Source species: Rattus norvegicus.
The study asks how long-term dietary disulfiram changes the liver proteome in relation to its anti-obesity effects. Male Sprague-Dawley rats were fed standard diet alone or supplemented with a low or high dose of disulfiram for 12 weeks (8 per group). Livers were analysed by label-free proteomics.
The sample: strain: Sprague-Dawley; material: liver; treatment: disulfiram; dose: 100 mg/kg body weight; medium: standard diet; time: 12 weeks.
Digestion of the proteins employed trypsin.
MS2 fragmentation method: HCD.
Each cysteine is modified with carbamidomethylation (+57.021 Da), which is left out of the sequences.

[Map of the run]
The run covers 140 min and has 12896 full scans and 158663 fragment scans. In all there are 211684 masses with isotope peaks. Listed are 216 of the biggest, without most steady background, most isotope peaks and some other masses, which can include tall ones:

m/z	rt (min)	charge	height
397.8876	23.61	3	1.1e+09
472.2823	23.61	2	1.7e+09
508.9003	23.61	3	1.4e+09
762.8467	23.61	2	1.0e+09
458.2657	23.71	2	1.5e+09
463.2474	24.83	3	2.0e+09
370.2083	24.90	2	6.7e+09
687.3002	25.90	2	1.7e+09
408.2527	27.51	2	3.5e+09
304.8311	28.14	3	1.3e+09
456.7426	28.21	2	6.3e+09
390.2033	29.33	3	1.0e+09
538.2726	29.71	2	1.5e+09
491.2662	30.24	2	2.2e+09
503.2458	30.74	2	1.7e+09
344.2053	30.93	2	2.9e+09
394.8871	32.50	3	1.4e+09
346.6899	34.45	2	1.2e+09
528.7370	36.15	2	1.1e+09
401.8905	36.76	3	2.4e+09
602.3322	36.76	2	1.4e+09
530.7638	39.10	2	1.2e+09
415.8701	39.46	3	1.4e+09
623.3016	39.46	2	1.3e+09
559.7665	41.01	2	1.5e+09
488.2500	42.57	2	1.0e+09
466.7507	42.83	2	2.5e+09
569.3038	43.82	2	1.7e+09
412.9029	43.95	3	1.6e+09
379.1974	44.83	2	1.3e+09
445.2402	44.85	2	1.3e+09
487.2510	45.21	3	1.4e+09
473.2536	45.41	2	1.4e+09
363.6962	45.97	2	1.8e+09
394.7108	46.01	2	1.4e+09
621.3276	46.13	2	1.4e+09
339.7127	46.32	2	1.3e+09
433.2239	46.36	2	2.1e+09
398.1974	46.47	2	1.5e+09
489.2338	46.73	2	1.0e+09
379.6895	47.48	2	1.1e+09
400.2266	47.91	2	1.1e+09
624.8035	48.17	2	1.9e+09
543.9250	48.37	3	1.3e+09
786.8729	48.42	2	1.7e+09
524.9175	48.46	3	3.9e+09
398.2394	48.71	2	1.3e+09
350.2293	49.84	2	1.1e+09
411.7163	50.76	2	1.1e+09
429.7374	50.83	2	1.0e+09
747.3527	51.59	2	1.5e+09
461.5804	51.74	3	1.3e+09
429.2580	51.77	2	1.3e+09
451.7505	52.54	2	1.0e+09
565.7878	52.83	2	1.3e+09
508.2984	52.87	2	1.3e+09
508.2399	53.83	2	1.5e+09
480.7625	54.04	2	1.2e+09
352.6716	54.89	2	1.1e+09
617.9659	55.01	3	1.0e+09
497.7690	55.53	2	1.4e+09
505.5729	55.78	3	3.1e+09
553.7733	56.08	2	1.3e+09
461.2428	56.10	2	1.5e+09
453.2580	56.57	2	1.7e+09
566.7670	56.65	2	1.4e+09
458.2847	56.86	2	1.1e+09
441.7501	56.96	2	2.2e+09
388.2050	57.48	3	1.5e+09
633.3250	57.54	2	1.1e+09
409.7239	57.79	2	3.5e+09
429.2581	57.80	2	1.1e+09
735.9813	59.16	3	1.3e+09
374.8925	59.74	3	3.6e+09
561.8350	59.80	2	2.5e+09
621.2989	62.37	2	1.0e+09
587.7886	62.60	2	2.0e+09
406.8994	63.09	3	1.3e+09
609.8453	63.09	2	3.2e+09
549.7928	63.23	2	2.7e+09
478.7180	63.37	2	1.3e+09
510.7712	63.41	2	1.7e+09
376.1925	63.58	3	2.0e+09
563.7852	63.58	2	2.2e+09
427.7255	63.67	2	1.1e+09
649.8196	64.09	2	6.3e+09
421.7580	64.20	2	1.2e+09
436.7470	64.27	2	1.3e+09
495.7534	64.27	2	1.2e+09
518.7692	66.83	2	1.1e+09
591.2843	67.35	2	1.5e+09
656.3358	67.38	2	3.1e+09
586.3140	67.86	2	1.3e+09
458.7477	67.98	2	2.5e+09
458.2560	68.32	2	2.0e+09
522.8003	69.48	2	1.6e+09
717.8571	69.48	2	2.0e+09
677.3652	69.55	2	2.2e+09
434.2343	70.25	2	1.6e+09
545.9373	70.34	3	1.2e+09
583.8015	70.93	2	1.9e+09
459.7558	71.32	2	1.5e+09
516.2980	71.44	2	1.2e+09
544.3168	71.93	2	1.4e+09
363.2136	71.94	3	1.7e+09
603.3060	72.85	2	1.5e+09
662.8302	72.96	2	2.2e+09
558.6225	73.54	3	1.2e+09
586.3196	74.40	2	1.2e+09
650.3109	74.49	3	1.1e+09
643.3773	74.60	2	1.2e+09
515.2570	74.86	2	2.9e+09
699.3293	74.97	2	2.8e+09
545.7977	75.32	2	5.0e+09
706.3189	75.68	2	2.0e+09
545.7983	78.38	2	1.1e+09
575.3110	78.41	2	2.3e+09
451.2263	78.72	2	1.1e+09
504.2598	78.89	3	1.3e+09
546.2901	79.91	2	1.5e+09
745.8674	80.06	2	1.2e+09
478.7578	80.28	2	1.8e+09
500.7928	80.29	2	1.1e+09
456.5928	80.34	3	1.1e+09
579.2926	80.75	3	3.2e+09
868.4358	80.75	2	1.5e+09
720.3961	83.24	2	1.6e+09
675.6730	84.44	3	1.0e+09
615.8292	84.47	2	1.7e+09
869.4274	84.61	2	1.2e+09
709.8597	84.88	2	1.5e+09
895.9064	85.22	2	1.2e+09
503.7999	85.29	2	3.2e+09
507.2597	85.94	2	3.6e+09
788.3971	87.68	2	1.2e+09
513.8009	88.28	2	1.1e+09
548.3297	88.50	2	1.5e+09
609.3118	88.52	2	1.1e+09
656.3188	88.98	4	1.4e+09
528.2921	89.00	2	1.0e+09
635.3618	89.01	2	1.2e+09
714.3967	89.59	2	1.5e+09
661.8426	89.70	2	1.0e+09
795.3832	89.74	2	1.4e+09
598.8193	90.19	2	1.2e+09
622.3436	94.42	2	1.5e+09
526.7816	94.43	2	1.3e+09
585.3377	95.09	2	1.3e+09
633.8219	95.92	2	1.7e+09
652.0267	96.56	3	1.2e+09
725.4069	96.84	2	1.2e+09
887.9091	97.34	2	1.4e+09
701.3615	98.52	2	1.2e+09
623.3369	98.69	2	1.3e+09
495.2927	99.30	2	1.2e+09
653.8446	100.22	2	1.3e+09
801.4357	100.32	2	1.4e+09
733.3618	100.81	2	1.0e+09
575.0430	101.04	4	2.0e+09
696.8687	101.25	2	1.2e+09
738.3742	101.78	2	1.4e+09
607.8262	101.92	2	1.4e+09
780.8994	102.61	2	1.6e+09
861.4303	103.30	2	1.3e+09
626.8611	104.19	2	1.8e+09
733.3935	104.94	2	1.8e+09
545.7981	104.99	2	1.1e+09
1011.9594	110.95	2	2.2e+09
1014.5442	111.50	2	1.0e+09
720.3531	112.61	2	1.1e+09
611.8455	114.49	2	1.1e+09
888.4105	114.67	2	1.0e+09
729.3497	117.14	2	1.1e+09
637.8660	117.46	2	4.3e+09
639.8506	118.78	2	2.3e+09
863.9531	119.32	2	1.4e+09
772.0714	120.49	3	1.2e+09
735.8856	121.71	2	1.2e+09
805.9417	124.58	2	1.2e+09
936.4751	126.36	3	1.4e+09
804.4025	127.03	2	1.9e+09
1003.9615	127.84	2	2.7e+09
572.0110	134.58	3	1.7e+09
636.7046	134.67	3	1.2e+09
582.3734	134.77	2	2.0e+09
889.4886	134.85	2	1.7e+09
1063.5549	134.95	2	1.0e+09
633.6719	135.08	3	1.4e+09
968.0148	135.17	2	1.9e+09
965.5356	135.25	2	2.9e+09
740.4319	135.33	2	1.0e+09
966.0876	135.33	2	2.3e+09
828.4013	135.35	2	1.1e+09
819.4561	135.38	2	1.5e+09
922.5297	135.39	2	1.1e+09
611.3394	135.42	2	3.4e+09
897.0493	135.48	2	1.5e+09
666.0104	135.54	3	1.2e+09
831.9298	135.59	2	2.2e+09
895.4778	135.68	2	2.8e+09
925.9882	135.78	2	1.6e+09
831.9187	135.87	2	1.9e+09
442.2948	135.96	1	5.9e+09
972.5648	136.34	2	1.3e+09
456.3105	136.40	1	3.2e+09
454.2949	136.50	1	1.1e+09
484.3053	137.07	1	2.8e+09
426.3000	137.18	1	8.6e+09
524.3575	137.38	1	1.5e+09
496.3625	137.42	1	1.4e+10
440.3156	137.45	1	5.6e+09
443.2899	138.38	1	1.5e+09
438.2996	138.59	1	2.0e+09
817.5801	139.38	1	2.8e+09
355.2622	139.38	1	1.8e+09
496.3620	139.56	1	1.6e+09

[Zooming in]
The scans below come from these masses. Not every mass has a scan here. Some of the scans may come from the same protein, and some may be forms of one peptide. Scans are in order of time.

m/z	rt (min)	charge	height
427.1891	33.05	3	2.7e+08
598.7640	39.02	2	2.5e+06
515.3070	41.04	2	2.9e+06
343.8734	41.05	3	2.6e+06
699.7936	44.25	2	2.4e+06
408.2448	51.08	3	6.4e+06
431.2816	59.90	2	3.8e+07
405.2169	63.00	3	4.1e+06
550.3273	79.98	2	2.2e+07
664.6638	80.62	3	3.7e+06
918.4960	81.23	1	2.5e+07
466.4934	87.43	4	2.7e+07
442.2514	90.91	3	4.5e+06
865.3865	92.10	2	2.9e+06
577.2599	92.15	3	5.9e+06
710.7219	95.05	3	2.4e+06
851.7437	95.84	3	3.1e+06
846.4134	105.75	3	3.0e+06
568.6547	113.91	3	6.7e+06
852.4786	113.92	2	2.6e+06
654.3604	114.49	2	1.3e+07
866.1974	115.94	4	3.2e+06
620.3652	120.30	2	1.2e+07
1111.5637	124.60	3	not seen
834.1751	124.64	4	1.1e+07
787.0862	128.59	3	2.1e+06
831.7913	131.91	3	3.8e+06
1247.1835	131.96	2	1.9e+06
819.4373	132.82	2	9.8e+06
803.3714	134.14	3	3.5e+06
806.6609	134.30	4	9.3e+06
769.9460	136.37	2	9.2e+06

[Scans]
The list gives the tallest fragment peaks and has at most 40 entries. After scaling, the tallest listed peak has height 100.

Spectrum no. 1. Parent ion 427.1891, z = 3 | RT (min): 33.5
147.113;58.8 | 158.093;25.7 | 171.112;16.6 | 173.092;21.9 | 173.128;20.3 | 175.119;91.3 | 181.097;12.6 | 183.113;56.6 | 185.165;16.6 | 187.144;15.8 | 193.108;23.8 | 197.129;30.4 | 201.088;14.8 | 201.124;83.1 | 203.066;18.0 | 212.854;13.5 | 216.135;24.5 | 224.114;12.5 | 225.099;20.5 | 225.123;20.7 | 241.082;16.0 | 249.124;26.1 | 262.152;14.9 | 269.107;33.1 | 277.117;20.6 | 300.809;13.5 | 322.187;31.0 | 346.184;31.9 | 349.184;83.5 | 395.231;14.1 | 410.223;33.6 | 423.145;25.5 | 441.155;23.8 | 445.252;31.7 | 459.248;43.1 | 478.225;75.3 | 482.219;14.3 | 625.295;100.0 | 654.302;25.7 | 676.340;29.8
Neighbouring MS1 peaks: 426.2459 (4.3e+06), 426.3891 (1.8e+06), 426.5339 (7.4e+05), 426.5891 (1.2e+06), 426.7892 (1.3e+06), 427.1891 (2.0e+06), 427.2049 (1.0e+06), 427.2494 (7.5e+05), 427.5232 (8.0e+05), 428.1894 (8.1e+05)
Proposed sequence: no reliable match

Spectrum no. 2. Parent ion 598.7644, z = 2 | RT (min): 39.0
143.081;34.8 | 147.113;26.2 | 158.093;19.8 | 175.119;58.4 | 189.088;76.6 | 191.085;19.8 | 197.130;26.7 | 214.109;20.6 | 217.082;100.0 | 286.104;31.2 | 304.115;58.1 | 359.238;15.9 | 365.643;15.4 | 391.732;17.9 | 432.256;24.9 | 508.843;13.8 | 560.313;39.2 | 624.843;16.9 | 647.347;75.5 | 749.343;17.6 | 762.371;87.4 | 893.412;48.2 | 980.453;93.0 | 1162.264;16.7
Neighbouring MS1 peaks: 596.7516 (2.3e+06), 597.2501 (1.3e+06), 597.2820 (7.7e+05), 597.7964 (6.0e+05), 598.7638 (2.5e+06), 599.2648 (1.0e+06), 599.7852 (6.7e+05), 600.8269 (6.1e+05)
Proposed sequence: SESMDSGAGSIR
Certainty: very high
Source protein: ATPase inhibitor, mitochondrial (Atp5if1, Q03344)
Peak identities: {"158.093": "y1-NH3", "175.119": "y1", "189.088": "a2", "217.082": "b2", "286.104": "b3-H2O", "304.115": "b3", "432.256": "y4", "560.313": "y6", "647.347": "y7", "762.371": "y8", "893.412": "y9", "980.453": "y10"}

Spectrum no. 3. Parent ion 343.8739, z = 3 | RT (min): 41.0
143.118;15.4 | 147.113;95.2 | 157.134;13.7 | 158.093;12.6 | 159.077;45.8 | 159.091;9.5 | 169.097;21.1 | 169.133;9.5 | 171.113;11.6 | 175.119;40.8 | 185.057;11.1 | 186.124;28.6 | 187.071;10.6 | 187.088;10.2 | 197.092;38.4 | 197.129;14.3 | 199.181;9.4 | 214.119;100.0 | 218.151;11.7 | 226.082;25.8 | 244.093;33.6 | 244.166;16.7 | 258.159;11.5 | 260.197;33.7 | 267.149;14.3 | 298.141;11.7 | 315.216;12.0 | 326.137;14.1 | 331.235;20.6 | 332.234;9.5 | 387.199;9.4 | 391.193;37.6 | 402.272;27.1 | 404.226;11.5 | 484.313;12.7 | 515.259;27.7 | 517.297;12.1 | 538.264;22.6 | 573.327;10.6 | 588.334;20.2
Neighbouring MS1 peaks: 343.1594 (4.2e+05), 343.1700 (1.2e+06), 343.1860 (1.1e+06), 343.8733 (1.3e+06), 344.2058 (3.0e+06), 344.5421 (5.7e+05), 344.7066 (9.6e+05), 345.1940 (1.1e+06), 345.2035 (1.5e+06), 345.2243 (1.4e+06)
Proposed sequence: TREQLAALK
Certainty: very high
Source protein: ATPase inhibitor, mitochondrial (Atp5if1, Q03344)
Peak identities: {"147.113": "y1", "258.159": "b2", "260.197": "y2", "331.235": "y3", "387.199": "b3", "402.272": "y4", "515.259": "b4"}

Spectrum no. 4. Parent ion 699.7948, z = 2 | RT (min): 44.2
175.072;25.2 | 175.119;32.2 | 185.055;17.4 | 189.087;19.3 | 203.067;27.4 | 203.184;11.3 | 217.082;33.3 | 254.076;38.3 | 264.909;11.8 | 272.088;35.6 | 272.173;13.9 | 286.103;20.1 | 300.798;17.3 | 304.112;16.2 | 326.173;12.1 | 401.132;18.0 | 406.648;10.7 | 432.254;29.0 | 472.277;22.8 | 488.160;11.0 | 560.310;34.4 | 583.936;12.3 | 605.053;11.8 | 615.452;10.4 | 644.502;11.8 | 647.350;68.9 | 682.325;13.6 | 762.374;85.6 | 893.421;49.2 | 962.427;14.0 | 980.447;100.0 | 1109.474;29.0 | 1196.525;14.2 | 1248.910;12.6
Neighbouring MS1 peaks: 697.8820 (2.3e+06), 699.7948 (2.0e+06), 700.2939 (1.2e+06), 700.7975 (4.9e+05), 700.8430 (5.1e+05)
Relative to scan 2, this peptide measures about 202.06 Da heavier. Recurring here: that scan's y1, y4, y6, y7, y8, y9 and y10.
Proposed sequence: DSSESMDSGAGSIR
Certainty: very high
Source protein: ATPase inhibitor, mitochondrial (Atp5if1, Q03344)
Peak identities: {"175.072": "a2", "175.119": "y1", "185.055": "b2-H2O", "189.087": "int. SE-CO", "203.067": "b2", "217.082": "int. SE", "272.088": "b3-H2O", "286.103": "int. SSE-H2O", "304.112": "int. SSE", "401.132": "b4-H2O", "432.254": "y4", "488.160": "b5-H2O", "560.310": "y6", "647.350": "y7", "762.374": "y8", "893.421": "y9", "962.427": "y10-H2O", "980.447": "y10", "1109.474": "y11", "1196.525": "y12"}

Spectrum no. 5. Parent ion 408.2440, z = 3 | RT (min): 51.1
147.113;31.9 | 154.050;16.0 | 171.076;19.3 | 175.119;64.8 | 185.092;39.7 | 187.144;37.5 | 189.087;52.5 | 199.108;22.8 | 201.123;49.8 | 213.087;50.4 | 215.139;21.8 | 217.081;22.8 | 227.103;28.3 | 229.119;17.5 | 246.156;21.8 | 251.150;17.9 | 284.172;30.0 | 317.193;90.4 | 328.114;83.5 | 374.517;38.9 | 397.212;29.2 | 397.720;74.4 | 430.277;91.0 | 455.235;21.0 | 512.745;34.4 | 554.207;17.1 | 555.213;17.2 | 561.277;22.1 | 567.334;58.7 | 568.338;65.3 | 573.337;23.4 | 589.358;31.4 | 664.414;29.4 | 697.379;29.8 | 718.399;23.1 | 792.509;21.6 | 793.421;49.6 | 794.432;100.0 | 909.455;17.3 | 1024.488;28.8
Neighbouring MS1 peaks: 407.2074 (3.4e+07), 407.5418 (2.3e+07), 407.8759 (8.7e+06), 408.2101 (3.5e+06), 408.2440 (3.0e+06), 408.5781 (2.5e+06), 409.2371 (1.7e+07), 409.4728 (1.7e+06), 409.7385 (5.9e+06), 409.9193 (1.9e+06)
Proposed sequence: SETIKGPLHIK
Certainty: high
Source protein: Iron-sulfur cluster assembly factor IBA57, mitochondrial (Iba57, D4ADG2)
Peak identities: {"147.113": "y1", "189.087": "a2", "217.081": "b2", "664.414": "y6", "792.509": "y7"}

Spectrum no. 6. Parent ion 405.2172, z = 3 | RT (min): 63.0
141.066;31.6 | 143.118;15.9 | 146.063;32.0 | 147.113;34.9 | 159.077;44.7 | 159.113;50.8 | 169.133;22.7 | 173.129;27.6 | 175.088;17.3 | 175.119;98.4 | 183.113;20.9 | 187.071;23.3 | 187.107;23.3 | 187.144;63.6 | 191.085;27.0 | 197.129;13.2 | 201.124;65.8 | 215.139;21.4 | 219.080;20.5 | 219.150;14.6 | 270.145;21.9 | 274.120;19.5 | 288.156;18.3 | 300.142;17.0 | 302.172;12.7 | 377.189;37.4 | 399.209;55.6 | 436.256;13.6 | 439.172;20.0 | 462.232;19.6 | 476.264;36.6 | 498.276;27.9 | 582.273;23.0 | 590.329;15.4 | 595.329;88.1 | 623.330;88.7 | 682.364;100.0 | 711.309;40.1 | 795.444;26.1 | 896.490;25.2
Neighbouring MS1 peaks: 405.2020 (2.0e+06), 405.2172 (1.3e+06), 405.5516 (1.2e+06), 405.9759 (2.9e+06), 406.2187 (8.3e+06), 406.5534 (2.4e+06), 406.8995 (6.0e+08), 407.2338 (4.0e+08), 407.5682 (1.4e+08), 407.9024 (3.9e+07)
Proposed sequence: MSVTISPVSHR
Certainty: very high
Source protein: Cytochrome P450 2J3 (Cyp2j3, P51590)
Peak identities: {"175.119": "y1", "191.085": "a2", "219.080": "b2", "270.145": "int. SVT-H2O", "288.156": "int. SVT", "300.142": "b3-H2O", "302.172": "int. TIS", "399.209": "y3", "498.276": "y4", "595.329": "y5", "682.364": "y6", "795.444": "y7", "896.490": "y8"}

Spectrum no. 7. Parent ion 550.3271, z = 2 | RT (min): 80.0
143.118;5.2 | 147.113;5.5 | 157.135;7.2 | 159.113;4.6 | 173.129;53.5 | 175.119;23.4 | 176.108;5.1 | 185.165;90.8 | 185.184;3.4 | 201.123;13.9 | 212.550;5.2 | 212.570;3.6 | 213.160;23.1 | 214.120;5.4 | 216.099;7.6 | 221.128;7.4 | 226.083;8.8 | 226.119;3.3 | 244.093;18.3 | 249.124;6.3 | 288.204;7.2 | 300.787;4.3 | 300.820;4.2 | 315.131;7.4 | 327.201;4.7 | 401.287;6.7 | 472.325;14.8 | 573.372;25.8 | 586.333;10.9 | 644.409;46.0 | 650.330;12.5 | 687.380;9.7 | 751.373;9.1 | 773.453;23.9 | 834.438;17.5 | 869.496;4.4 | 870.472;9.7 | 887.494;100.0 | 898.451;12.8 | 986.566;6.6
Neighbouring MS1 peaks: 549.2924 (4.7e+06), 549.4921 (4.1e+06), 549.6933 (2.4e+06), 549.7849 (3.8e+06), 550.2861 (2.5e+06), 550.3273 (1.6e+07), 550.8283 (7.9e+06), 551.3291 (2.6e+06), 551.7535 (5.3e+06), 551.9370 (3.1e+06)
Proposed sequence: LVNEATAIIR
Certainty: very high
Source protein: Similar to human chromosome 19 open reading frame 12 (C1h19orf12, D3ZWS2)
Peak identities: {"175.119": "y1", "185.165": "a2", "213.160": "b2", "214.120": "int. VN", "216.099": "int. NE-CO", "226.083": "int. NE-H2O", "244.093": "int. NE", "288.204": "y2", "315.131": "int. NEA", "327.201": "b3", "401.287": "y3", "472.325": "y4", "573.372": "y5", "644.409": "y6", "773.453": "y7", "870.472": "y8-NH3", "887.494": "y8", "986.566": "y9"}

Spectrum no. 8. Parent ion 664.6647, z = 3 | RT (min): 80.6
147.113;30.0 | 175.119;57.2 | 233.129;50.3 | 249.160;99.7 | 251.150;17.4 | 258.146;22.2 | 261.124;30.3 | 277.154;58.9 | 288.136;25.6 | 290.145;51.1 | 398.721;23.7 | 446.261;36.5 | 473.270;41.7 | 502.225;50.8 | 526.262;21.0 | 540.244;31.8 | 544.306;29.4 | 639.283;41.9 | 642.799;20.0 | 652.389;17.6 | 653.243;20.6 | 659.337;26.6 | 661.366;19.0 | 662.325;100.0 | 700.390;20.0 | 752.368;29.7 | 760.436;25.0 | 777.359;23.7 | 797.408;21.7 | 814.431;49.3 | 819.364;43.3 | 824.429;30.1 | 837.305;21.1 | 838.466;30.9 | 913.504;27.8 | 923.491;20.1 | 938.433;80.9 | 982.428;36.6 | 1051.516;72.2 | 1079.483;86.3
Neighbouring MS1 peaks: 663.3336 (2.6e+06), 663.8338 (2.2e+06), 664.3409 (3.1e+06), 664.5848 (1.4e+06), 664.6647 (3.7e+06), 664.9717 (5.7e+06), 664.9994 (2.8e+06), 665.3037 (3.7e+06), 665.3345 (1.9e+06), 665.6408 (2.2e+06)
Proposed sequence: KDLLTENVPYCDAPTQK
Certainty: very high
Source protein: Complex III assembly factor LYRM7 (Lyrm7, B4F7A1)
Peak identities: {"147.113": "y1", "258.146": "y2-NH3", "473.270": "y4", "540.244": "y9 2+", "544.306": "y5", "659.337": "y6", "700.390": "b6", "797.408": "b7-NH3", "814.431": "b7", "819.364": "y7", "913.504": "b8", "982.428": "y8", "1079.483": "y9"}

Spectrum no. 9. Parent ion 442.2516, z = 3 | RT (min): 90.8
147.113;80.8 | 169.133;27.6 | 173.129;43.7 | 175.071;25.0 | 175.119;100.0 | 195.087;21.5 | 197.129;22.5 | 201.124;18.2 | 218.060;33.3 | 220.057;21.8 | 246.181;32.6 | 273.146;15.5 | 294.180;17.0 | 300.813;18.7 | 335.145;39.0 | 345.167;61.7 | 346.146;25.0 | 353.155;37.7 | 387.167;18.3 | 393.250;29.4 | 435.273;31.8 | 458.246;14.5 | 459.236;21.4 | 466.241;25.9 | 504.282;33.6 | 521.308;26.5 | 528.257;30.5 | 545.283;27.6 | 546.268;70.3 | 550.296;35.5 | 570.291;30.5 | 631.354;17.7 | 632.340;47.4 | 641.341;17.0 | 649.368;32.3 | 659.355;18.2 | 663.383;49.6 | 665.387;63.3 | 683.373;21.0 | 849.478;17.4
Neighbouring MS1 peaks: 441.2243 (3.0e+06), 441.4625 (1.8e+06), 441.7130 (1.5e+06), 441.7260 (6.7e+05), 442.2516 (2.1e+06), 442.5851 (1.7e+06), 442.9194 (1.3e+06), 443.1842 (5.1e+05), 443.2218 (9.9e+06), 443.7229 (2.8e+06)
Proposed sequence: QPHLSLQQFVK
Certainty: very high
Source protein: Cytochrome P450 2J3 (Cyp2j3, P51590)
Peak identities: {"147.113": "y1", "173.129": "int. LS-CO", "197.129": "y3 2+", "201.124": "int. LS", "246.181": "y2", "273.146": "b5-H2O 2+", "345.167": "b3-H2O", "393.250": "y3", "458.246": "b4-H2O", "459.236": "b4-NH3", "504.282": "y4-NH3", "521.308": "y4", "545.283": "b5-H2O", "546.268": "b5-NH3", "632.340": "y5-NH3", "649.368": "y5", "659.355": "b6-NH3", "849.478": "y7"}

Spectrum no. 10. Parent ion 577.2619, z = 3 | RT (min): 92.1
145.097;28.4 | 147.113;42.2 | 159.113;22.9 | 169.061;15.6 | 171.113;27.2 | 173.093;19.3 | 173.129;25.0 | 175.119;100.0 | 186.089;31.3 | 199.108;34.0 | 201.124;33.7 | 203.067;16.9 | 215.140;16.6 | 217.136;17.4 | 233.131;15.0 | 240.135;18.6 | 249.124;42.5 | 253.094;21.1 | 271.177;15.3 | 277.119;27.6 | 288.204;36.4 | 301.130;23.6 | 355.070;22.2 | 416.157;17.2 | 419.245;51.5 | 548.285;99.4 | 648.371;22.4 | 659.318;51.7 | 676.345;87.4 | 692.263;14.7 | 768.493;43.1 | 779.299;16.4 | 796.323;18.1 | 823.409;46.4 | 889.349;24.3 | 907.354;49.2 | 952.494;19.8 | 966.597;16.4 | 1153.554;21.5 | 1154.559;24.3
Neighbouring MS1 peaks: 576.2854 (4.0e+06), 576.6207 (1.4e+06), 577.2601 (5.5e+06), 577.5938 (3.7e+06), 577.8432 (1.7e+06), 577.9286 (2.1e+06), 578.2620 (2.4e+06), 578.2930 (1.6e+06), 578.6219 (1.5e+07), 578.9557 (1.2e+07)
Proposed sequence: FEYHDSQFQEMLR
Certainty: very high
Source protein: Cytochrome P450 2J3 (Cyp2j3, P51590)
Peak identities: {"175.119": "y1", "203.067": "int. DS", "249.124": "a2", "253.094": "int. HD", "271.177": "y2-NH3", "277.119": "b2", "288.204": "y2", "301.130": "int. YH", "416.157": "int. YHD", "419.245": "y3", "548.285": "y4", "659.318": "y5-NH3", "676.345": "y5", "692.263": "b5", "779.299": "b6", "823.409": "y6", "889.349": "b7-H2O", "907.354": "b7"}

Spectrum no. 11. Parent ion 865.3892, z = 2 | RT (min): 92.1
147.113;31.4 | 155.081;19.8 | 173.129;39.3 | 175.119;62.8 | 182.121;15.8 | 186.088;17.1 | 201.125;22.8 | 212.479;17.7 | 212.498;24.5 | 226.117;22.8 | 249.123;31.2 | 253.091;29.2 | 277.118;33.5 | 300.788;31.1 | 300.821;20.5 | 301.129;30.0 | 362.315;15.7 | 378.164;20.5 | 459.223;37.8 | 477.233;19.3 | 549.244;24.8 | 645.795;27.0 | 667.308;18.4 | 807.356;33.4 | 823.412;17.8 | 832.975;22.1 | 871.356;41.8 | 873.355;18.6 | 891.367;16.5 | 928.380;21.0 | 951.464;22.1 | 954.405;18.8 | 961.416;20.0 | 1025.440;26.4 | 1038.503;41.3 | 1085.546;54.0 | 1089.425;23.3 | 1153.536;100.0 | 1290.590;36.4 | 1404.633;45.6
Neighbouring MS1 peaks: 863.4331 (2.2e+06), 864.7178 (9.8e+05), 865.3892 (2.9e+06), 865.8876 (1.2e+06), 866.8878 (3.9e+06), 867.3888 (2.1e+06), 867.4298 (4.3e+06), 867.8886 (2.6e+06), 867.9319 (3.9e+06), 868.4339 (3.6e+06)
Same neutral mass as scan 10, at another charge and at about the same time. Shared peaks include scan 10's b2, y1 and y6.
Proposed sequence: FEYHDSQFQEMLR
Certainty: very high
Source protein: Cytochrome P450 2J3 (Cyp2j3, P51590)
Peak identities: {"175.119": "y1", "249.123": "a2", "277.118": "b2", "645.795": "y10 2+", "823.412": "y6", "951.464": "y7", "1038.503": "y8", "1153.536": "y9", "1290.590": "y10"}

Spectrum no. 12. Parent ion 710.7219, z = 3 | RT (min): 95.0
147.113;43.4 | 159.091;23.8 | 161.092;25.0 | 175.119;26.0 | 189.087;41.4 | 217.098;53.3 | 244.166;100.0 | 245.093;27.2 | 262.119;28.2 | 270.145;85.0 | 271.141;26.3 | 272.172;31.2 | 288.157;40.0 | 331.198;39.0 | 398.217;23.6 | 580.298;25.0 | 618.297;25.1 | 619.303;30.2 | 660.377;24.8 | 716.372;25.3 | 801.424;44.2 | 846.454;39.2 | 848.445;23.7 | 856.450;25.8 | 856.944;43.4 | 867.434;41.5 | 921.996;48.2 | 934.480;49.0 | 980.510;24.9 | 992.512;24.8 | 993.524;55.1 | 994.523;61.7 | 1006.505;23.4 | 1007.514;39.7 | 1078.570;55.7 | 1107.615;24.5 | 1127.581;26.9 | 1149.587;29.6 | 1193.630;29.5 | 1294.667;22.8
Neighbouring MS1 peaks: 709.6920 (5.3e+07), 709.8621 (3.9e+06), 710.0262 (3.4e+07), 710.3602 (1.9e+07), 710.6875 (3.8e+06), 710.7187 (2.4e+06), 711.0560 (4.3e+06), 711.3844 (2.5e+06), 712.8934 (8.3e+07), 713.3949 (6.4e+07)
Proposed sequence: TSVIQGIHTDHDTLQLVPR
Certainty: high
Source protein: Complex III assembly factor LYRM7 (Lyrm7, B4F7A1)
Peak identities: {"161.092": "a2", "175.119": "y1", "189.087": "b2", "270.145": "b3-H2O", "272.172": "y2", "288.157": "b3", "716.372": "y12 2+", "801.424": "y14 2+", "856.450": "y15-H2O 2+", "856.944": "y15-NH3 2+", "921.996": "y16 2+", "1193.630": "y10", "1294.667": "y11"}

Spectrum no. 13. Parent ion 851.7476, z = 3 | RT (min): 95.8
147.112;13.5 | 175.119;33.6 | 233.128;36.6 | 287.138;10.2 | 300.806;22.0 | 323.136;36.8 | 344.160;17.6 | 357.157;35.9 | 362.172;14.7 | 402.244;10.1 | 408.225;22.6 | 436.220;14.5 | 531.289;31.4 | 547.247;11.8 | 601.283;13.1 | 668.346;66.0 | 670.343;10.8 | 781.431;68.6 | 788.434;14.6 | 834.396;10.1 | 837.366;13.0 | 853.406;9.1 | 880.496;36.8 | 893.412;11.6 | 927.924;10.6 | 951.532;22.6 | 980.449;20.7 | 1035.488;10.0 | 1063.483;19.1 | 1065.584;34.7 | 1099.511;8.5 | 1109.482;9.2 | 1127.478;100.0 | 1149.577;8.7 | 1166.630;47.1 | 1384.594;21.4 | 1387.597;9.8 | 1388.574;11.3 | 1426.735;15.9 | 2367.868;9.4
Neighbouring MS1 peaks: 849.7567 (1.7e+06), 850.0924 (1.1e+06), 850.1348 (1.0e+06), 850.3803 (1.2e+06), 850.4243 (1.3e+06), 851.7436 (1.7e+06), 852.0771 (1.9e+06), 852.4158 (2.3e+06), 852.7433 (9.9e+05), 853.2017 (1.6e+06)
Proposed sequence: [Gln->pyro-Glu]-QPNLADRDSM[Oxidation]PYTNAVIHEVQR
Certainty: very high
Source protein: Cytochrome P450 2J3 (Cyp2j3, P51590)
Peak identities: {"175.119": "y1", "287.138": "int. TNA", "323.136": "b3", "344.160": "int. PYT-H2O", "362.172": "int. PYT", "402.244": "y3", "408.225": "a4", "436.220": "b4", "531.289": "y4", "668.346": "y5", "781.431": "y6", "837.366": "b15 2+", "880.496": "y7", "893.412": "b8", "951.532": "y8", "980.449": "b9", "1063.483": "b10-CH4SO", "1065.584": "y9", "1109.482": "b10-H2O", "1127.478": "b10", "1166.630": "y10", "1387.597": "b12", "1426.735": "y12"}

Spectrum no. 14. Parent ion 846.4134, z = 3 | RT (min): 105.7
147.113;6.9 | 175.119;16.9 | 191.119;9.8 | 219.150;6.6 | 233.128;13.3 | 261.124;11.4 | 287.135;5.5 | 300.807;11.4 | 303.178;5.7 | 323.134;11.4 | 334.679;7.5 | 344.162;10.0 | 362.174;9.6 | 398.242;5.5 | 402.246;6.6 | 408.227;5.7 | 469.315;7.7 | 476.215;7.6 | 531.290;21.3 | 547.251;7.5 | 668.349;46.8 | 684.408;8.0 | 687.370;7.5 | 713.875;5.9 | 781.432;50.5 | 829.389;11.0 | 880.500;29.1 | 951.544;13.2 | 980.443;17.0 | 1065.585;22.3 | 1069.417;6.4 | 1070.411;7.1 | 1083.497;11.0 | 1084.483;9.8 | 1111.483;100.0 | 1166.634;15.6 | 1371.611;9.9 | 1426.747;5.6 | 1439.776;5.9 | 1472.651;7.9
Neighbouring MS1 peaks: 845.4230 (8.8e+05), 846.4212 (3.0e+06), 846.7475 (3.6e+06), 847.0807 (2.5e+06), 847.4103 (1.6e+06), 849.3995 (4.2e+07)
Compared with scan 13, this peptide measures about 16.00 Da lighter. Shared peaks include scan 13's y4, y5, y6, y7, y8, y9, y10 and y12. Shifted by that mass: that scan's b10 to 1111.483, b12 to 1371.611.
Proposed sequence: [Gln->pyro-Glu]-QPNLADRDSMPYTNAVIHEVQR
Certainty: very high
Source protein: Cytochrome P450 2J3 (Cyp2j3, P51590)
Peak identities: {"175.119": "y1", "233.128": "int. PY-CO", "261.124": "int. PY", "287.135": "int. TNA", "303.178": "y2", "323.134": "b3", "334.679": "y5 2+", "344.162": "int. PYT-H2O", "362.174": "int. PYT", "398.242": "int. NAVI", "402.246": "y3", "476.215": "int. PYTN", "531.290": "y4", "547.251": "int. PYTNA", "668.349": "y5", "713.875": "y12 2+", "781.432": "y6", "880.500": "y7", "951.544": "y8", "980.443": "b9", "1065.585": "y9", "1083.497": "a10", "1111.483": "b10", "1166.634": "y10", "1371.611": "b12", "1426.747": "y12", "1472.651": "b13"}

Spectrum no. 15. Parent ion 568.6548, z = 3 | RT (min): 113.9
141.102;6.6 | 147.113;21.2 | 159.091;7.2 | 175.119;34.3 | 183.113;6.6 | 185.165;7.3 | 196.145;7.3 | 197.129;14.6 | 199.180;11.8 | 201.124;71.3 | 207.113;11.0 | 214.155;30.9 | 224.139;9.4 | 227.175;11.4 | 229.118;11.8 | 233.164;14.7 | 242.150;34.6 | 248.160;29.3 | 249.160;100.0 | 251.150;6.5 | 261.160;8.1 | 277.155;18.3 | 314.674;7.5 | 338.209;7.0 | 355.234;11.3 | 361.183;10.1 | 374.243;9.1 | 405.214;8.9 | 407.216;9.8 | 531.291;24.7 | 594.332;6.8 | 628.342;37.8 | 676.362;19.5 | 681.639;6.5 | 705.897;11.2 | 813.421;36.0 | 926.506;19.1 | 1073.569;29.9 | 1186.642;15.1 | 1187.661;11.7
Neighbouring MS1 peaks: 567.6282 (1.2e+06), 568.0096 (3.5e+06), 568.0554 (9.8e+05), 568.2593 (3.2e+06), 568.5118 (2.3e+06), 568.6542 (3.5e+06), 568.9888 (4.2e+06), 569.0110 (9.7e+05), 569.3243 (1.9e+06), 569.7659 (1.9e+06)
Proposed sequence: YLQIIFLHNNSITK
Certainty: very high
Source protein: Asporin (Aspn, A0A1W2Q6A1)
Peak identities: {"147.113": "y1", "183.113": "int. SI-H2O", "199.180": "int. II-CO", "201.124": "int. SI", "214.155": "int. LQ-CO", "227.175": "int. II", "233.164": "int. IF-CO", "242.150": "int. LQ", "248.160": "y2", "249.160": "a2", "251.150": "int. LH", "261.160": "int. IF", "277.155": "b2", "355.234": "int. LQI", "374.243": "int. IIF", "405.214": "b3", "407.216": "y7 2+", "676.362": "y6", "705.897": "y12-NH3 2+", "813.421": "y7", "926.506": "y8", "1073.569": "y9"}

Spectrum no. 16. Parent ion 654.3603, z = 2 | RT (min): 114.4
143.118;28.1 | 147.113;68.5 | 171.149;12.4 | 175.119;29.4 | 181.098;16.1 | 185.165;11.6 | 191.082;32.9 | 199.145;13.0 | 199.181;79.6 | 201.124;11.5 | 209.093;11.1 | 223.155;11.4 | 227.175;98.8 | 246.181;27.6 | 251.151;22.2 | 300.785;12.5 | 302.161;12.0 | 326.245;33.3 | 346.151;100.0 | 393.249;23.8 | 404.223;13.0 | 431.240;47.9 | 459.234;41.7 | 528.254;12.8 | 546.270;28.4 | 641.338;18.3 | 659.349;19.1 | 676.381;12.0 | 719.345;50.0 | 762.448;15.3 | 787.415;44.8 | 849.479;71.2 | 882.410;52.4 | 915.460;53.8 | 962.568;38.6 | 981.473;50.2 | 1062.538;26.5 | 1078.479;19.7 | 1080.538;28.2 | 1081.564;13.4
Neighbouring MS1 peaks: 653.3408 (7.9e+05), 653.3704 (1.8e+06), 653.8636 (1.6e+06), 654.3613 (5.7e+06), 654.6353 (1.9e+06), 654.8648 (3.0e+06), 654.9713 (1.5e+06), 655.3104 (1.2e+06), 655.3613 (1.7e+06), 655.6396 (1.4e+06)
Compared with scan 9, the neutral mass is about 17.03 Da lighter. Recurring here: that scan's y1, y2, y3 and y7.
Proposed sequence: [Gln->pyro-Glu]-QPHLSLQQFVK
Certainty: very high
Source protein: Cytochrome P450 2J3 (Cyp2j3, P51590)
Peak identities: {"147.113": "y1", "181.098": "a2", "191.082": "b2-H2O", "201.124": "int. LS", "209.093": "b2", "223.155": "int. HL-CO", "246.181": "y2", "251.151": "int. HL", "346.151": "b3", "393.249": "y3", "431.240": "a4", "459.234": "b4", "528.254": "b5-H2O", "546.270": "b5", "641.338": "b6-H2O", "659.349": "b6", "676.381": "int. PHLSLQ", "762.448": "y6", "787.415": "b7", "849.479": "y7", "915.460": "b8", "962.568": "y8", "1062.538": "b9"}

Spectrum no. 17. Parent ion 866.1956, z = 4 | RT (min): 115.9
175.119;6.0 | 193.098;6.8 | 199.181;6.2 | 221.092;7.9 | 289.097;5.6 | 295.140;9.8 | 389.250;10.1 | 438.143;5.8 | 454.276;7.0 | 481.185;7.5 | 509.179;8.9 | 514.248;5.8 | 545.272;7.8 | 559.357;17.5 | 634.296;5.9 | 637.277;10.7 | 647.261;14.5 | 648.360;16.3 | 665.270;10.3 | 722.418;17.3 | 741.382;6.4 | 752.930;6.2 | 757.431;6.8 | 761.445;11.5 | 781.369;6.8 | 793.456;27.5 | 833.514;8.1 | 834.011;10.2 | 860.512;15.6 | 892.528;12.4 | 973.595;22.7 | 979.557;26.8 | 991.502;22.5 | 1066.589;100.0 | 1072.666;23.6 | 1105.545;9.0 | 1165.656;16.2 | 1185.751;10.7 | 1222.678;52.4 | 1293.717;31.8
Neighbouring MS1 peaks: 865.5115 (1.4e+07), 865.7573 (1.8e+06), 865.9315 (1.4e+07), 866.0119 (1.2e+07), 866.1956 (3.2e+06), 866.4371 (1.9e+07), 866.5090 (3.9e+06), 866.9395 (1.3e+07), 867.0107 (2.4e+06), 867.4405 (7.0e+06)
Proposed sequence: not identified

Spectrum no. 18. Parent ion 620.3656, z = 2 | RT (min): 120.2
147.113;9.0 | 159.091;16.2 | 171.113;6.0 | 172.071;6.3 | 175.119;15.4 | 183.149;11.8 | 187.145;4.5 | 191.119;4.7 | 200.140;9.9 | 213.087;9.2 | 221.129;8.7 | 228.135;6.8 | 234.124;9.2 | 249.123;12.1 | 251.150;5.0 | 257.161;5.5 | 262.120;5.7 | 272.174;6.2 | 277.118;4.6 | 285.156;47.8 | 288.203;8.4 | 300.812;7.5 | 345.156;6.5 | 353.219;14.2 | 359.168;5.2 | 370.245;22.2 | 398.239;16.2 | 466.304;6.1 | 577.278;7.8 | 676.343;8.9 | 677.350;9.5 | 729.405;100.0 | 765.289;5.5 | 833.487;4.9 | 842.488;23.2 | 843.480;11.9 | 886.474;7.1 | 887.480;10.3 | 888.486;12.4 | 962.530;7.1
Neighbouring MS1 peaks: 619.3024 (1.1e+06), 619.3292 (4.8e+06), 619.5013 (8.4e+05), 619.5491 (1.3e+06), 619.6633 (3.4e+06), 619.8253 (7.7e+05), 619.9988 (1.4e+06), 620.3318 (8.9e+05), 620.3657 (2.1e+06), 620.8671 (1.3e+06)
Proposed sequence: IGNIIPFNVPR
Certainty: very high
Source protein: Cytochrome P450 2J3 (Cyp2j3, P51590)
Peak identities: {"171.113": "b2", "172.071": "int. GN", "175.119": "y1", "200.140": "int. NI-CO", "228.135": "int. NI", "234.124": "int. FN-CO", "257.161": "a3", "262.120": "int. FN", "272.174": "y2", "285.156": "b3", "370.245": "a4", "398.239": "b4", "729.405": "y6", "842.488": "y7"}

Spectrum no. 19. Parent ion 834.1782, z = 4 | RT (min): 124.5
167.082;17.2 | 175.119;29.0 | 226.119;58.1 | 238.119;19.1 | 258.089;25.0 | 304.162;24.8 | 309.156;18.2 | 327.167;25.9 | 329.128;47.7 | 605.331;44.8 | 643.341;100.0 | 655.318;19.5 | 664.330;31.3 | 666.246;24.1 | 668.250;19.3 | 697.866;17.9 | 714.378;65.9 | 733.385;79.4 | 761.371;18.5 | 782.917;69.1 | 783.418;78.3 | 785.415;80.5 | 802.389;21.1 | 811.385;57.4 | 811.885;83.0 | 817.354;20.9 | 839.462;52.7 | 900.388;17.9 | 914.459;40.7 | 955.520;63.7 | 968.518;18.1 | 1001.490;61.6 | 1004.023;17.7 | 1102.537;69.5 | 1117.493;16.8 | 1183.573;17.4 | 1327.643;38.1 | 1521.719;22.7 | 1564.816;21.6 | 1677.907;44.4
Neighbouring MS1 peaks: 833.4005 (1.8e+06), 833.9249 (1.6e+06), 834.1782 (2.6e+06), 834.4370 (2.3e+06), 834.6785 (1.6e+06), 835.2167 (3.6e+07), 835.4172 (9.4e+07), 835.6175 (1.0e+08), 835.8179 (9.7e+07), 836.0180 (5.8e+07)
Proposed sequence: VAVEPHPELHVWAVLPCAPQTSEAAPLEER selected as M+1
Certainty: high
Source protein: Iron-sulfur cluster assembly factor IBA57, mitochondrial (Iba57, D4ADG2)
Peak identities: {"175.119": "y1", "226.119": "int. PQ", "258.089": "int. PC", "304.162": "y2", "309.156": "int. PQT-H2O", "327.167": "int. PQT", "329.128": "int. PCA", "643.341": "y5", "655.318": "y12-H2O 2+", "664.330": "y12 2+", "697.866": "b12 2+", "714.378": "y6", "733.385": "b13 2+", "782.917": "b14 2+", "783.418": "b14 2+ M+1", "785.415": "y7", "839.462": "b15 2+", "914.459": "y8", "1001.490": "y9", "1102.537": "y10", "1327.643": "y12", "1564.816": "b14", "1677.907": "b15"}

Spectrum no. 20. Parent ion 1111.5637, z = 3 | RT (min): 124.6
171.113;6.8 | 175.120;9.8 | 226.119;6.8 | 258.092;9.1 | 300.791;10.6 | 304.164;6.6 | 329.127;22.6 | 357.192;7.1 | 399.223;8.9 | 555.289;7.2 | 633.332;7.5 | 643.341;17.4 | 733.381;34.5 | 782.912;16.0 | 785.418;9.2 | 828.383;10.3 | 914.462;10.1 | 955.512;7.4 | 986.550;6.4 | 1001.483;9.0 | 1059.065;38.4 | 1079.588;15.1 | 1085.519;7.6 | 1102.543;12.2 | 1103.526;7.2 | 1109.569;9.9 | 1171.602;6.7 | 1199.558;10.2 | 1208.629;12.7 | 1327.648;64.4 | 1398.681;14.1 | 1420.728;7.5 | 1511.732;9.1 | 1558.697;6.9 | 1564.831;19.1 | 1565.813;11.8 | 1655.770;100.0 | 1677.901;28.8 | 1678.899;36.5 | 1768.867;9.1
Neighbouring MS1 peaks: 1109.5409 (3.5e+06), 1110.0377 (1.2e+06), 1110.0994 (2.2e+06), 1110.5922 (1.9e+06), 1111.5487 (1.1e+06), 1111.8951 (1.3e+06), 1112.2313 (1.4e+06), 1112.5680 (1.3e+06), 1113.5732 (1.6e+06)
Proposed sequence: VAVEPHPELHVWAVLPCAPQTSEAAPLEER
Certainty: very high
Source protein: Iron-sulfur cluster assembly factor IBA57, mitochondrial (Iba57, D4ADG2)
Peak identities: {"171.113": "b2", "175.120": "y1", "226.119": "int. PQ", "258.092": "int. PC", "304.164": "y2", "329.127": "int. PCA", "357.192": "int. VWA", "399.223": "b4", "555.289": "b10 2+", "633.332": "b6", "643.341": "y5", "733.381": "b13 2+", "782.912": "b14 2+", "785.418": "y7", "828.383": "y15 2+", "914.462": "y8", "1001.483": "y9", "1085.519": "y10-NH3", "1102.543": "y10", "1109.569": "b10", "1208.629": "b11", "1327.648": "y12", "1398.681": "y13", "1558.697": "y14", "1564.831": "b14", "1655.770": "y15", "1677.901": "b15", "1678.899": "b15 M+1", "1768.867": "y16"}

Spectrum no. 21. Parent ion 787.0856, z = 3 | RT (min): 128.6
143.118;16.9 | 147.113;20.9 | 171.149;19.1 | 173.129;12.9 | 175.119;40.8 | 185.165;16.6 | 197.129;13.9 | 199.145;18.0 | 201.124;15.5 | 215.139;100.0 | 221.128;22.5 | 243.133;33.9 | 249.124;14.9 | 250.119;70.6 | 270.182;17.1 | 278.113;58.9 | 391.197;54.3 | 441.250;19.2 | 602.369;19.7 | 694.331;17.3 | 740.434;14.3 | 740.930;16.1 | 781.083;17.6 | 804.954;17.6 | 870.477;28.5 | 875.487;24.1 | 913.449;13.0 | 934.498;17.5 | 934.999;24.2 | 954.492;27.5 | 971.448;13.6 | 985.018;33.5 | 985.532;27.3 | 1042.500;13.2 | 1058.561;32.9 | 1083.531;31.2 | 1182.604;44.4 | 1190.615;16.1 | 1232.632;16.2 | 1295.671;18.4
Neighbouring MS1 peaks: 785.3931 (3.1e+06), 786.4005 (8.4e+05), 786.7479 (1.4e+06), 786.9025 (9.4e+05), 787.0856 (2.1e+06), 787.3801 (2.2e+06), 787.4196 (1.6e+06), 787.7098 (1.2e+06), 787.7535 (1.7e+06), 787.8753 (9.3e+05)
Proposed sequence: EIFTQMEHNFLNRPVTLLR selected as M+1
Certainty: high
Source protein: Cytochrome P450 2J3 (Cyp2j3, P51590)
Peak identities: {"175.119": "y1", "215.139": "a2", "243.133": "b2", "740.434": "y12 2+", "740.930": "y12 2+ M+1", "781.083": "precursor-NH3 3+", "804.954": "y13 2+", "870.477": "y14 2+", "934.498": "y15 2+", "934.999": "y15 2+ M+1", "985.018": "y16 2+", "1058.561": "y17 2+"}

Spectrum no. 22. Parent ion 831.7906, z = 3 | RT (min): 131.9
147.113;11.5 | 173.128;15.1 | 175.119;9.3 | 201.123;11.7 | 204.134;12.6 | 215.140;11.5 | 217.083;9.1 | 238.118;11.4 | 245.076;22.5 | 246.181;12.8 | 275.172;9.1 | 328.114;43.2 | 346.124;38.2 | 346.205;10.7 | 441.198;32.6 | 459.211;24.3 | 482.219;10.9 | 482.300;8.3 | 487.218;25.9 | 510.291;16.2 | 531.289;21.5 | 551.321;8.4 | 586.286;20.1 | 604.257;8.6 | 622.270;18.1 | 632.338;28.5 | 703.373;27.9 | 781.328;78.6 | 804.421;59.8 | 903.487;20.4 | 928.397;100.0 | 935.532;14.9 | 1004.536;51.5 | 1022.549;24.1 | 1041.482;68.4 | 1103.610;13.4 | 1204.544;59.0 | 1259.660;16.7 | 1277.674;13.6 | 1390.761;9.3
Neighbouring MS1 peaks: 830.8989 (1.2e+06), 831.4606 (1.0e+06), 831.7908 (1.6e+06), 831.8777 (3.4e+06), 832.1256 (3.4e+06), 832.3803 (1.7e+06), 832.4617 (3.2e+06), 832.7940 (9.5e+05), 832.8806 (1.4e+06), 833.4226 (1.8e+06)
Proposed sequence: LEGPLPASGISPGTLVTVTATGQAAGK
Certainty: very high
Source protein: Iron-sulfur cluster assembly factor IBA57, mitochondrial (Iba57, D4ADG2)
Peak identities: {"147.113": "y1", "204.134": "y2", "215.140": "a2", "275.172": "y3", "346.205": "y4", "482.300": "a5", "510.291": "b5", "531.289": "y6", "632.338": "y7", "703.373": "y8", "804.421": "y9", "903.487": "y10", "1004.536": "y11", "1022.549": "b11", "1103.610": "y12", "1259.660": "b14-H2O", "1277.674": "b14", "1390.761": "b15"}
Likely co-fragmented peptide: DETLYIFPSDFCR (2+, m/z 831.88): y1 175.119, b2 245.076, b3 346.124, b4 459.211, y3 482.219, b5 622.270, y6 781.328, y7 928.397, y8 1041.482, y9 1204.544

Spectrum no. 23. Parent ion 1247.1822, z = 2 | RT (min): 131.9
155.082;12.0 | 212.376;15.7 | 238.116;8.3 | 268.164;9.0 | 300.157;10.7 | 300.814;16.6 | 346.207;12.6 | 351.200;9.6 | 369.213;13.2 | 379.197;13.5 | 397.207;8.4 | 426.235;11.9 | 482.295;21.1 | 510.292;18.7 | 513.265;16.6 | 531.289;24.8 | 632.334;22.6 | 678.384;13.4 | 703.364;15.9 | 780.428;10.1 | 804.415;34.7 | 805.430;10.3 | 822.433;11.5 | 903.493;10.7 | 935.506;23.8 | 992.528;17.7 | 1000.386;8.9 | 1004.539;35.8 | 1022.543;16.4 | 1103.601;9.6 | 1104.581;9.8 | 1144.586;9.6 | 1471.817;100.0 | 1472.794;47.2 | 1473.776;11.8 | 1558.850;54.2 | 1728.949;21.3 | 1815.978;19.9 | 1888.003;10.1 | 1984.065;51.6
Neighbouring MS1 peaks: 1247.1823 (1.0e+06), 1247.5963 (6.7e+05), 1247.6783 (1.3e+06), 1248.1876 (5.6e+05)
Same neutral mass as scan 22, in a different charge state and at about the same time. Shared peaks include that scan's y4, y6, y7, y8, y9, y10, y11 and y12.
Proposed sequence: LEGPLPASGISPGTLVTVTATGQAAGK
Certainty: very high
Source protein: Iron-sulfur cluster assembly factor IBA57, mitochondrial (Iba57, D4ADG2)
Peak identities: {"155.082": "int. GP", "268.164": "int. GPL", "300.157": "b3", "346.207": "y4", "369.213": "a4", "379.197": "b4-H2O", "397.207": "b4", "426.235": "int. PASGI", "482.295": "a5", "510.292": "b5", "513.265": "int. PASGIS", "531.289": "y6", "632.334": "y7", "678.384": "b7", "703.364": "y8", "804.415": "y9", "822.433": "b9", "903.493": "y10", "935.506": "b10", "992.528": "y22 2+", "1004.539": "y11", "1022.543": "b11", "1103.601": "y12", "1471.817": "y16", "1558.850": "y17", "1728.949": "y19", "1815.978": "y20", "1984.065": "y22"}

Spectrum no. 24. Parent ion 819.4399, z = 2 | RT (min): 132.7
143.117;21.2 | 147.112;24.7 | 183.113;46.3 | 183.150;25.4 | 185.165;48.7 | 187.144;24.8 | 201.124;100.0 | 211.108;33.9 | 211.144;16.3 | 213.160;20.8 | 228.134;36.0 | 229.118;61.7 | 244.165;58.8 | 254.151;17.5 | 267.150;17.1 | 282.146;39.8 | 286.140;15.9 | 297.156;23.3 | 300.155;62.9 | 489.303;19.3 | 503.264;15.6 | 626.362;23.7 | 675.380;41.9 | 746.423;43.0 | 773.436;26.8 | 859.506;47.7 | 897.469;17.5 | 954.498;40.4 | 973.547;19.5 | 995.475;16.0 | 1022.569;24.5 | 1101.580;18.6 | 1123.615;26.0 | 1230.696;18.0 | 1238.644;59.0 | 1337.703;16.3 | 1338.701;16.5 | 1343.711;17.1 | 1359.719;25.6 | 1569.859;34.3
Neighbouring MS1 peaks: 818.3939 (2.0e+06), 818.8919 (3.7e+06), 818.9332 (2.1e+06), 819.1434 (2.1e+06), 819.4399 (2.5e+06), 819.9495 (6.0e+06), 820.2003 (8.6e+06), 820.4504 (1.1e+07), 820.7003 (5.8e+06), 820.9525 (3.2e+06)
Proposed sequence: EVAVDTYLAGFNLPK selected as M+1
Certainty: high
Source protein: Cytochrome P450 2J3 (Cyp2j3, P51590)
Peak identities: {"147.112": "y1", "183.150": "int. LP-CO", "201.124": "a2", "211.108": "b2-H2O", "211.144": "int. LP", "228.134": "int. NL", "229.118": "b2", "244.165": "y2", "282.146": "b3-H2O", "286.140": "int. AVD", "300.155": "b3", "675.380": "y6", "746.423": "y7", "859.506": "y8", "1022.569": "y9", "1123.615": "y10", "1238.644": "y11", "1337.703": "y12", "1338.701": "y12 M+1"}

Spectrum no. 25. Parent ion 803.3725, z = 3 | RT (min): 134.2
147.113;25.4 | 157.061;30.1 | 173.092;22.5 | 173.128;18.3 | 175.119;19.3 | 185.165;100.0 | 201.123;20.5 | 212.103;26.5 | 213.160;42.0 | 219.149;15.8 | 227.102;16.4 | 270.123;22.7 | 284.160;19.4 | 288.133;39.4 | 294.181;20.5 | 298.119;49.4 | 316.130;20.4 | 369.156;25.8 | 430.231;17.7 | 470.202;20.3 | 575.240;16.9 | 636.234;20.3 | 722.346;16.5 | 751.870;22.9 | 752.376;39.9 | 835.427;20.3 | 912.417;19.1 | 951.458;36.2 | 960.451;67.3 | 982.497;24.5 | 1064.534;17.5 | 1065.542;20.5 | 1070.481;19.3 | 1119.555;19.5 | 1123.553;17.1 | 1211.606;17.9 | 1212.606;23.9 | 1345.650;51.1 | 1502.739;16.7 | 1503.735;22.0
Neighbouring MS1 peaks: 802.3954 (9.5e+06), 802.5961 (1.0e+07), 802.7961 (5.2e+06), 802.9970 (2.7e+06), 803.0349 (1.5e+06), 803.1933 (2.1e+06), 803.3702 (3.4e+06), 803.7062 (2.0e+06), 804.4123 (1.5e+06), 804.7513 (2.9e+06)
Proposed sequence: EWATPDTFNPEHFLENGQFK selected as M+1
Certainty: high
Source protein: Cytochrome P450 2J3 (Cyp2j3, P51590)
Peak identities: {"147.113": "y1", "173.092": "int. AT", "212.103": "int. NP", "227.102": "int. PE", "288.133": "a2", "294.181": "y2", "298.119": "b2-H2O", "316.130": "b2", "369.156": "b3-H2O", "470.202": "b4-H2O", "722.346": "y6", "835.427": "y7", "960.451": "y16 2+", "982.497": "y8", "1119.555": "y9", "1345.650": "y11"}

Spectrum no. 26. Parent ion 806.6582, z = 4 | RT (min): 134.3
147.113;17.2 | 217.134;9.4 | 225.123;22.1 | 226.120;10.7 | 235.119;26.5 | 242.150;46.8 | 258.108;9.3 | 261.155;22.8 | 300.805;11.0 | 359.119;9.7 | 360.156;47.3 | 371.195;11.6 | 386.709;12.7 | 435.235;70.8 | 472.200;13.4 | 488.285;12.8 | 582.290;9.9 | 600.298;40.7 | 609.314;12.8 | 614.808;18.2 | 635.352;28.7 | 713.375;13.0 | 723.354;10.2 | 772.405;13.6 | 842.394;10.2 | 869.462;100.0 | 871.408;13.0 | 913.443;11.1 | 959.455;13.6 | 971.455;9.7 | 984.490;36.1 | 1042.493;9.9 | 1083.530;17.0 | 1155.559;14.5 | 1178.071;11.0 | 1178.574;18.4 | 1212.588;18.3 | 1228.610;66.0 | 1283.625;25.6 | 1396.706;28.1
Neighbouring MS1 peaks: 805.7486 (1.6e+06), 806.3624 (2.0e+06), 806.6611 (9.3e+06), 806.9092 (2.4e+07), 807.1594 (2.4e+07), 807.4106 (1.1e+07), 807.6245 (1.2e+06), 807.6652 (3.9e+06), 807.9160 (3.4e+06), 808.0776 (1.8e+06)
Proposed sequence: IQEEAYHLVEAIKDEGGLPFDPHFNINK
Certainty: very high
Source protein: Cytochrome P450 2J3 (Cyp2j3, P51590)
Peak identities: {"147.113": "y1", "225.123": "b2-NH3", "235.119": "int. PH", "242.150": "b2", "258.108": "int. QE", "261.155": "y2", "359.119": "int. DEGG", "360.156": "int. PFD", "371.195": "b3", "386.709": "y6 2+", "435.235": "y7 2+", "488.285": "y4", "609.314": "int. PHFNI", "614.808": "y10 2+", "635.352": "y5", "723.354": "int. PHFNIN", "772.405": "y6", "869.462": "y7", "913.443": "b16 2+", "984.490": "b8", "1178.071": "b21 2+", "1178.574": "b21 2+ M+1", "1212.588": "b10", "1228.610": "y10", "1283.625": "b11", "1396.706": "b12"}

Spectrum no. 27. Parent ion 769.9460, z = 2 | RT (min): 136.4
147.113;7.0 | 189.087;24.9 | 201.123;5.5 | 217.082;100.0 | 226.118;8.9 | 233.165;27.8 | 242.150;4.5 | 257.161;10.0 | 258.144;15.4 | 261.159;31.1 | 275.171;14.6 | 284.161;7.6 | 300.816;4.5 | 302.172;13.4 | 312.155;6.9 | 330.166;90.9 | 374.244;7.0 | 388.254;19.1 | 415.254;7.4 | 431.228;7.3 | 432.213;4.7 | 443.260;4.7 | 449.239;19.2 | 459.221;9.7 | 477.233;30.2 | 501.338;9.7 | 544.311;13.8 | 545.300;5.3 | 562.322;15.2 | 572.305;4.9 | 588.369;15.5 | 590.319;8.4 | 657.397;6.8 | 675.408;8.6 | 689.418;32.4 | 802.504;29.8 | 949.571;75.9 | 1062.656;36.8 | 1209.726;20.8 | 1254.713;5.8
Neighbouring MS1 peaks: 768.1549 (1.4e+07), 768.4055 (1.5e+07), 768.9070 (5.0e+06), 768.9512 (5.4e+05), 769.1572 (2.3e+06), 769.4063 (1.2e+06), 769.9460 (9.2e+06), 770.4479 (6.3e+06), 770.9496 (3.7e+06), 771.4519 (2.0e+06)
Proposed sequence: SELFIFITSLIQK
Certainty: very high
Source protein: Cytochrome P450 2J3 (Cyp2j3, P51590)
Peak identities: {"147.113": "y1", "189.087": "a2", "201.123": "int. SL", "217.082": "b2", "233.165": "int. LF-CO", "242.150": "int. IQ", "257.161": "y2-H2O", "258.144": "y2-NH3", "261.159": "int. LF", "275.171": "y2", "302.172": "a3", "312.155": "b3-H2O", "330.166": "b3", "374.244": "int. LFI", "388.254": "y3", "415.254": "int. ITSL", "449.239": "a4", "459.221": "b4-H2O", "477.233": "b4", "501.338": "y4", "562.322": "a5", "572.305": "b5-H2O", "588.369": "y5", "590.319": "b5", "689.418": "y6", "802.504": "y7", "949.571": "y8", "1062.656": "y9", "1209.726": "y10"}

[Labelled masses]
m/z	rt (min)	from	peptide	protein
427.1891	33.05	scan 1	unknown	-
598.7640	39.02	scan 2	SESMDSGAGSIR	Atp5if1
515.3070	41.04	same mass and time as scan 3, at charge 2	TREQLAALK	Atp5if1
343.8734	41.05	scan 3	TREQLAALK	Atp5if1
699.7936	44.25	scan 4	DSSESMDSGAGSIR	Atp5if1
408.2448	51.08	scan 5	SETIKGPLHIK	Iba57
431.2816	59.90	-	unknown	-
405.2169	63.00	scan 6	MSVTISPVSHR	Cyp2j3
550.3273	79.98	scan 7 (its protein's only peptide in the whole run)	LVNEATAIIR	C1h19orf12 (rests on one peptide)
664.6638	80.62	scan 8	KDLLTENVPYCDAPTQK	Lyrm7
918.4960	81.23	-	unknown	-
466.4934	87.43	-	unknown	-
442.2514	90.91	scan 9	QPHLSLQQFVK	Cyp2j3
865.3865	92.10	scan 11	FEYHDSQFQEMLR	Cyp2j3
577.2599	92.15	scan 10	FEYHDSQFQEMLR	Cyp2j3
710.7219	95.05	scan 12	TSVIQGIHTDHDTLQLVPR	Lyrm7
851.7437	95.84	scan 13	[Gln->pyro-Glu]-QPNLADRDSM[Oxidation]PYTNAVIHEVQR	Cyp2j3
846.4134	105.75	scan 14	[Gln->pyro-Glu]-QPNLADRDSMPYTNAVIHEVQR	Cyp2j3
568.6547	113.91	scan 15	YLQIIFLHNNSITK	Aspn
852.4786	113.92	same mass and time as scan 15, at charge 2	YLQIIFLHNNSITK	Aspn
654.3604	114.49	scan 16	[Gln->pyro-Glu]-QPHLSLQQFVK	Cyp2j3
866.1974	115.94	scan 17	unknown	-
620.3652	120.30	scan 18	IGNIIPFNVPR	Cyp2j3
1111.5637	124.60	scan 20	VAVEPHPELHVWAVLPCAPQTSEAAPLEER	Iba57
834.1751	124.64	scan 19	VAVEPHPELHVWAVLPCAPQTSEAAPLEER selected as M+1	Iba57
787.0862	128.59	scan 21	EIFTQMEHNFLNRPVTLLR selected as M+1	Cyp2j3
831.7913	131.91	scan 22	LEGPLPASGISPGTLVTVTATGQAAGK	Iba57
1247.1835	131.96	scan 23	LEGPLPASGISPGTLVTVTATGQAAGK	Iba57
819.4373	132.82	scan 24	EVAVDTYLAGFNLPK selected as M+1	Cyp2j3
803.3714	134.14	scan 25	EWATPDTFNPEHFLENGQFK selected as M+1	Cyp2j3
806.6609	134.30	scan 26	IQEEAYHLVEAIKDEGGLPFDPHFNINK	Cyp2j3
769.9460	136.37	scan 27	SELFIFITSLIQK	Cyp2j3

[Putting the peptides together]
- Scans 2, 3 and 4: 3 peptides of ATPase inhibitor, mitochondrial (Atp5if1, Q03344). These scans cover residues 28-41 and 63-71 of its 107 residues.
- Scans 5, 19, 20, 22 and 23: 3 peptides of Iron-sulfur cluster assembly factor IBA57, mitochondrial (Iba57, D4ADG2). These scans cover residues 150-179, 285-311 and 326-336 of its 358 residues.
- Scans 6, 9, 10, 11, 13, 14, 16, 18, 21, 24, 25, 26 and 27: 10 peptides of Cytochrome P450 2J3 (Cyp2j3, P51590). These scans cover residues 63-73, 99-117, 159-186, 201-213, 350-397, 414-433, 456-468 and 485-495 of its 502 residues.
- Scans 8 and 12: 2 peptides of Complex III assembly factor LYRM7 (Lyrm7, B4F7A1). These scans cover residues 68-103 of its 104 residues.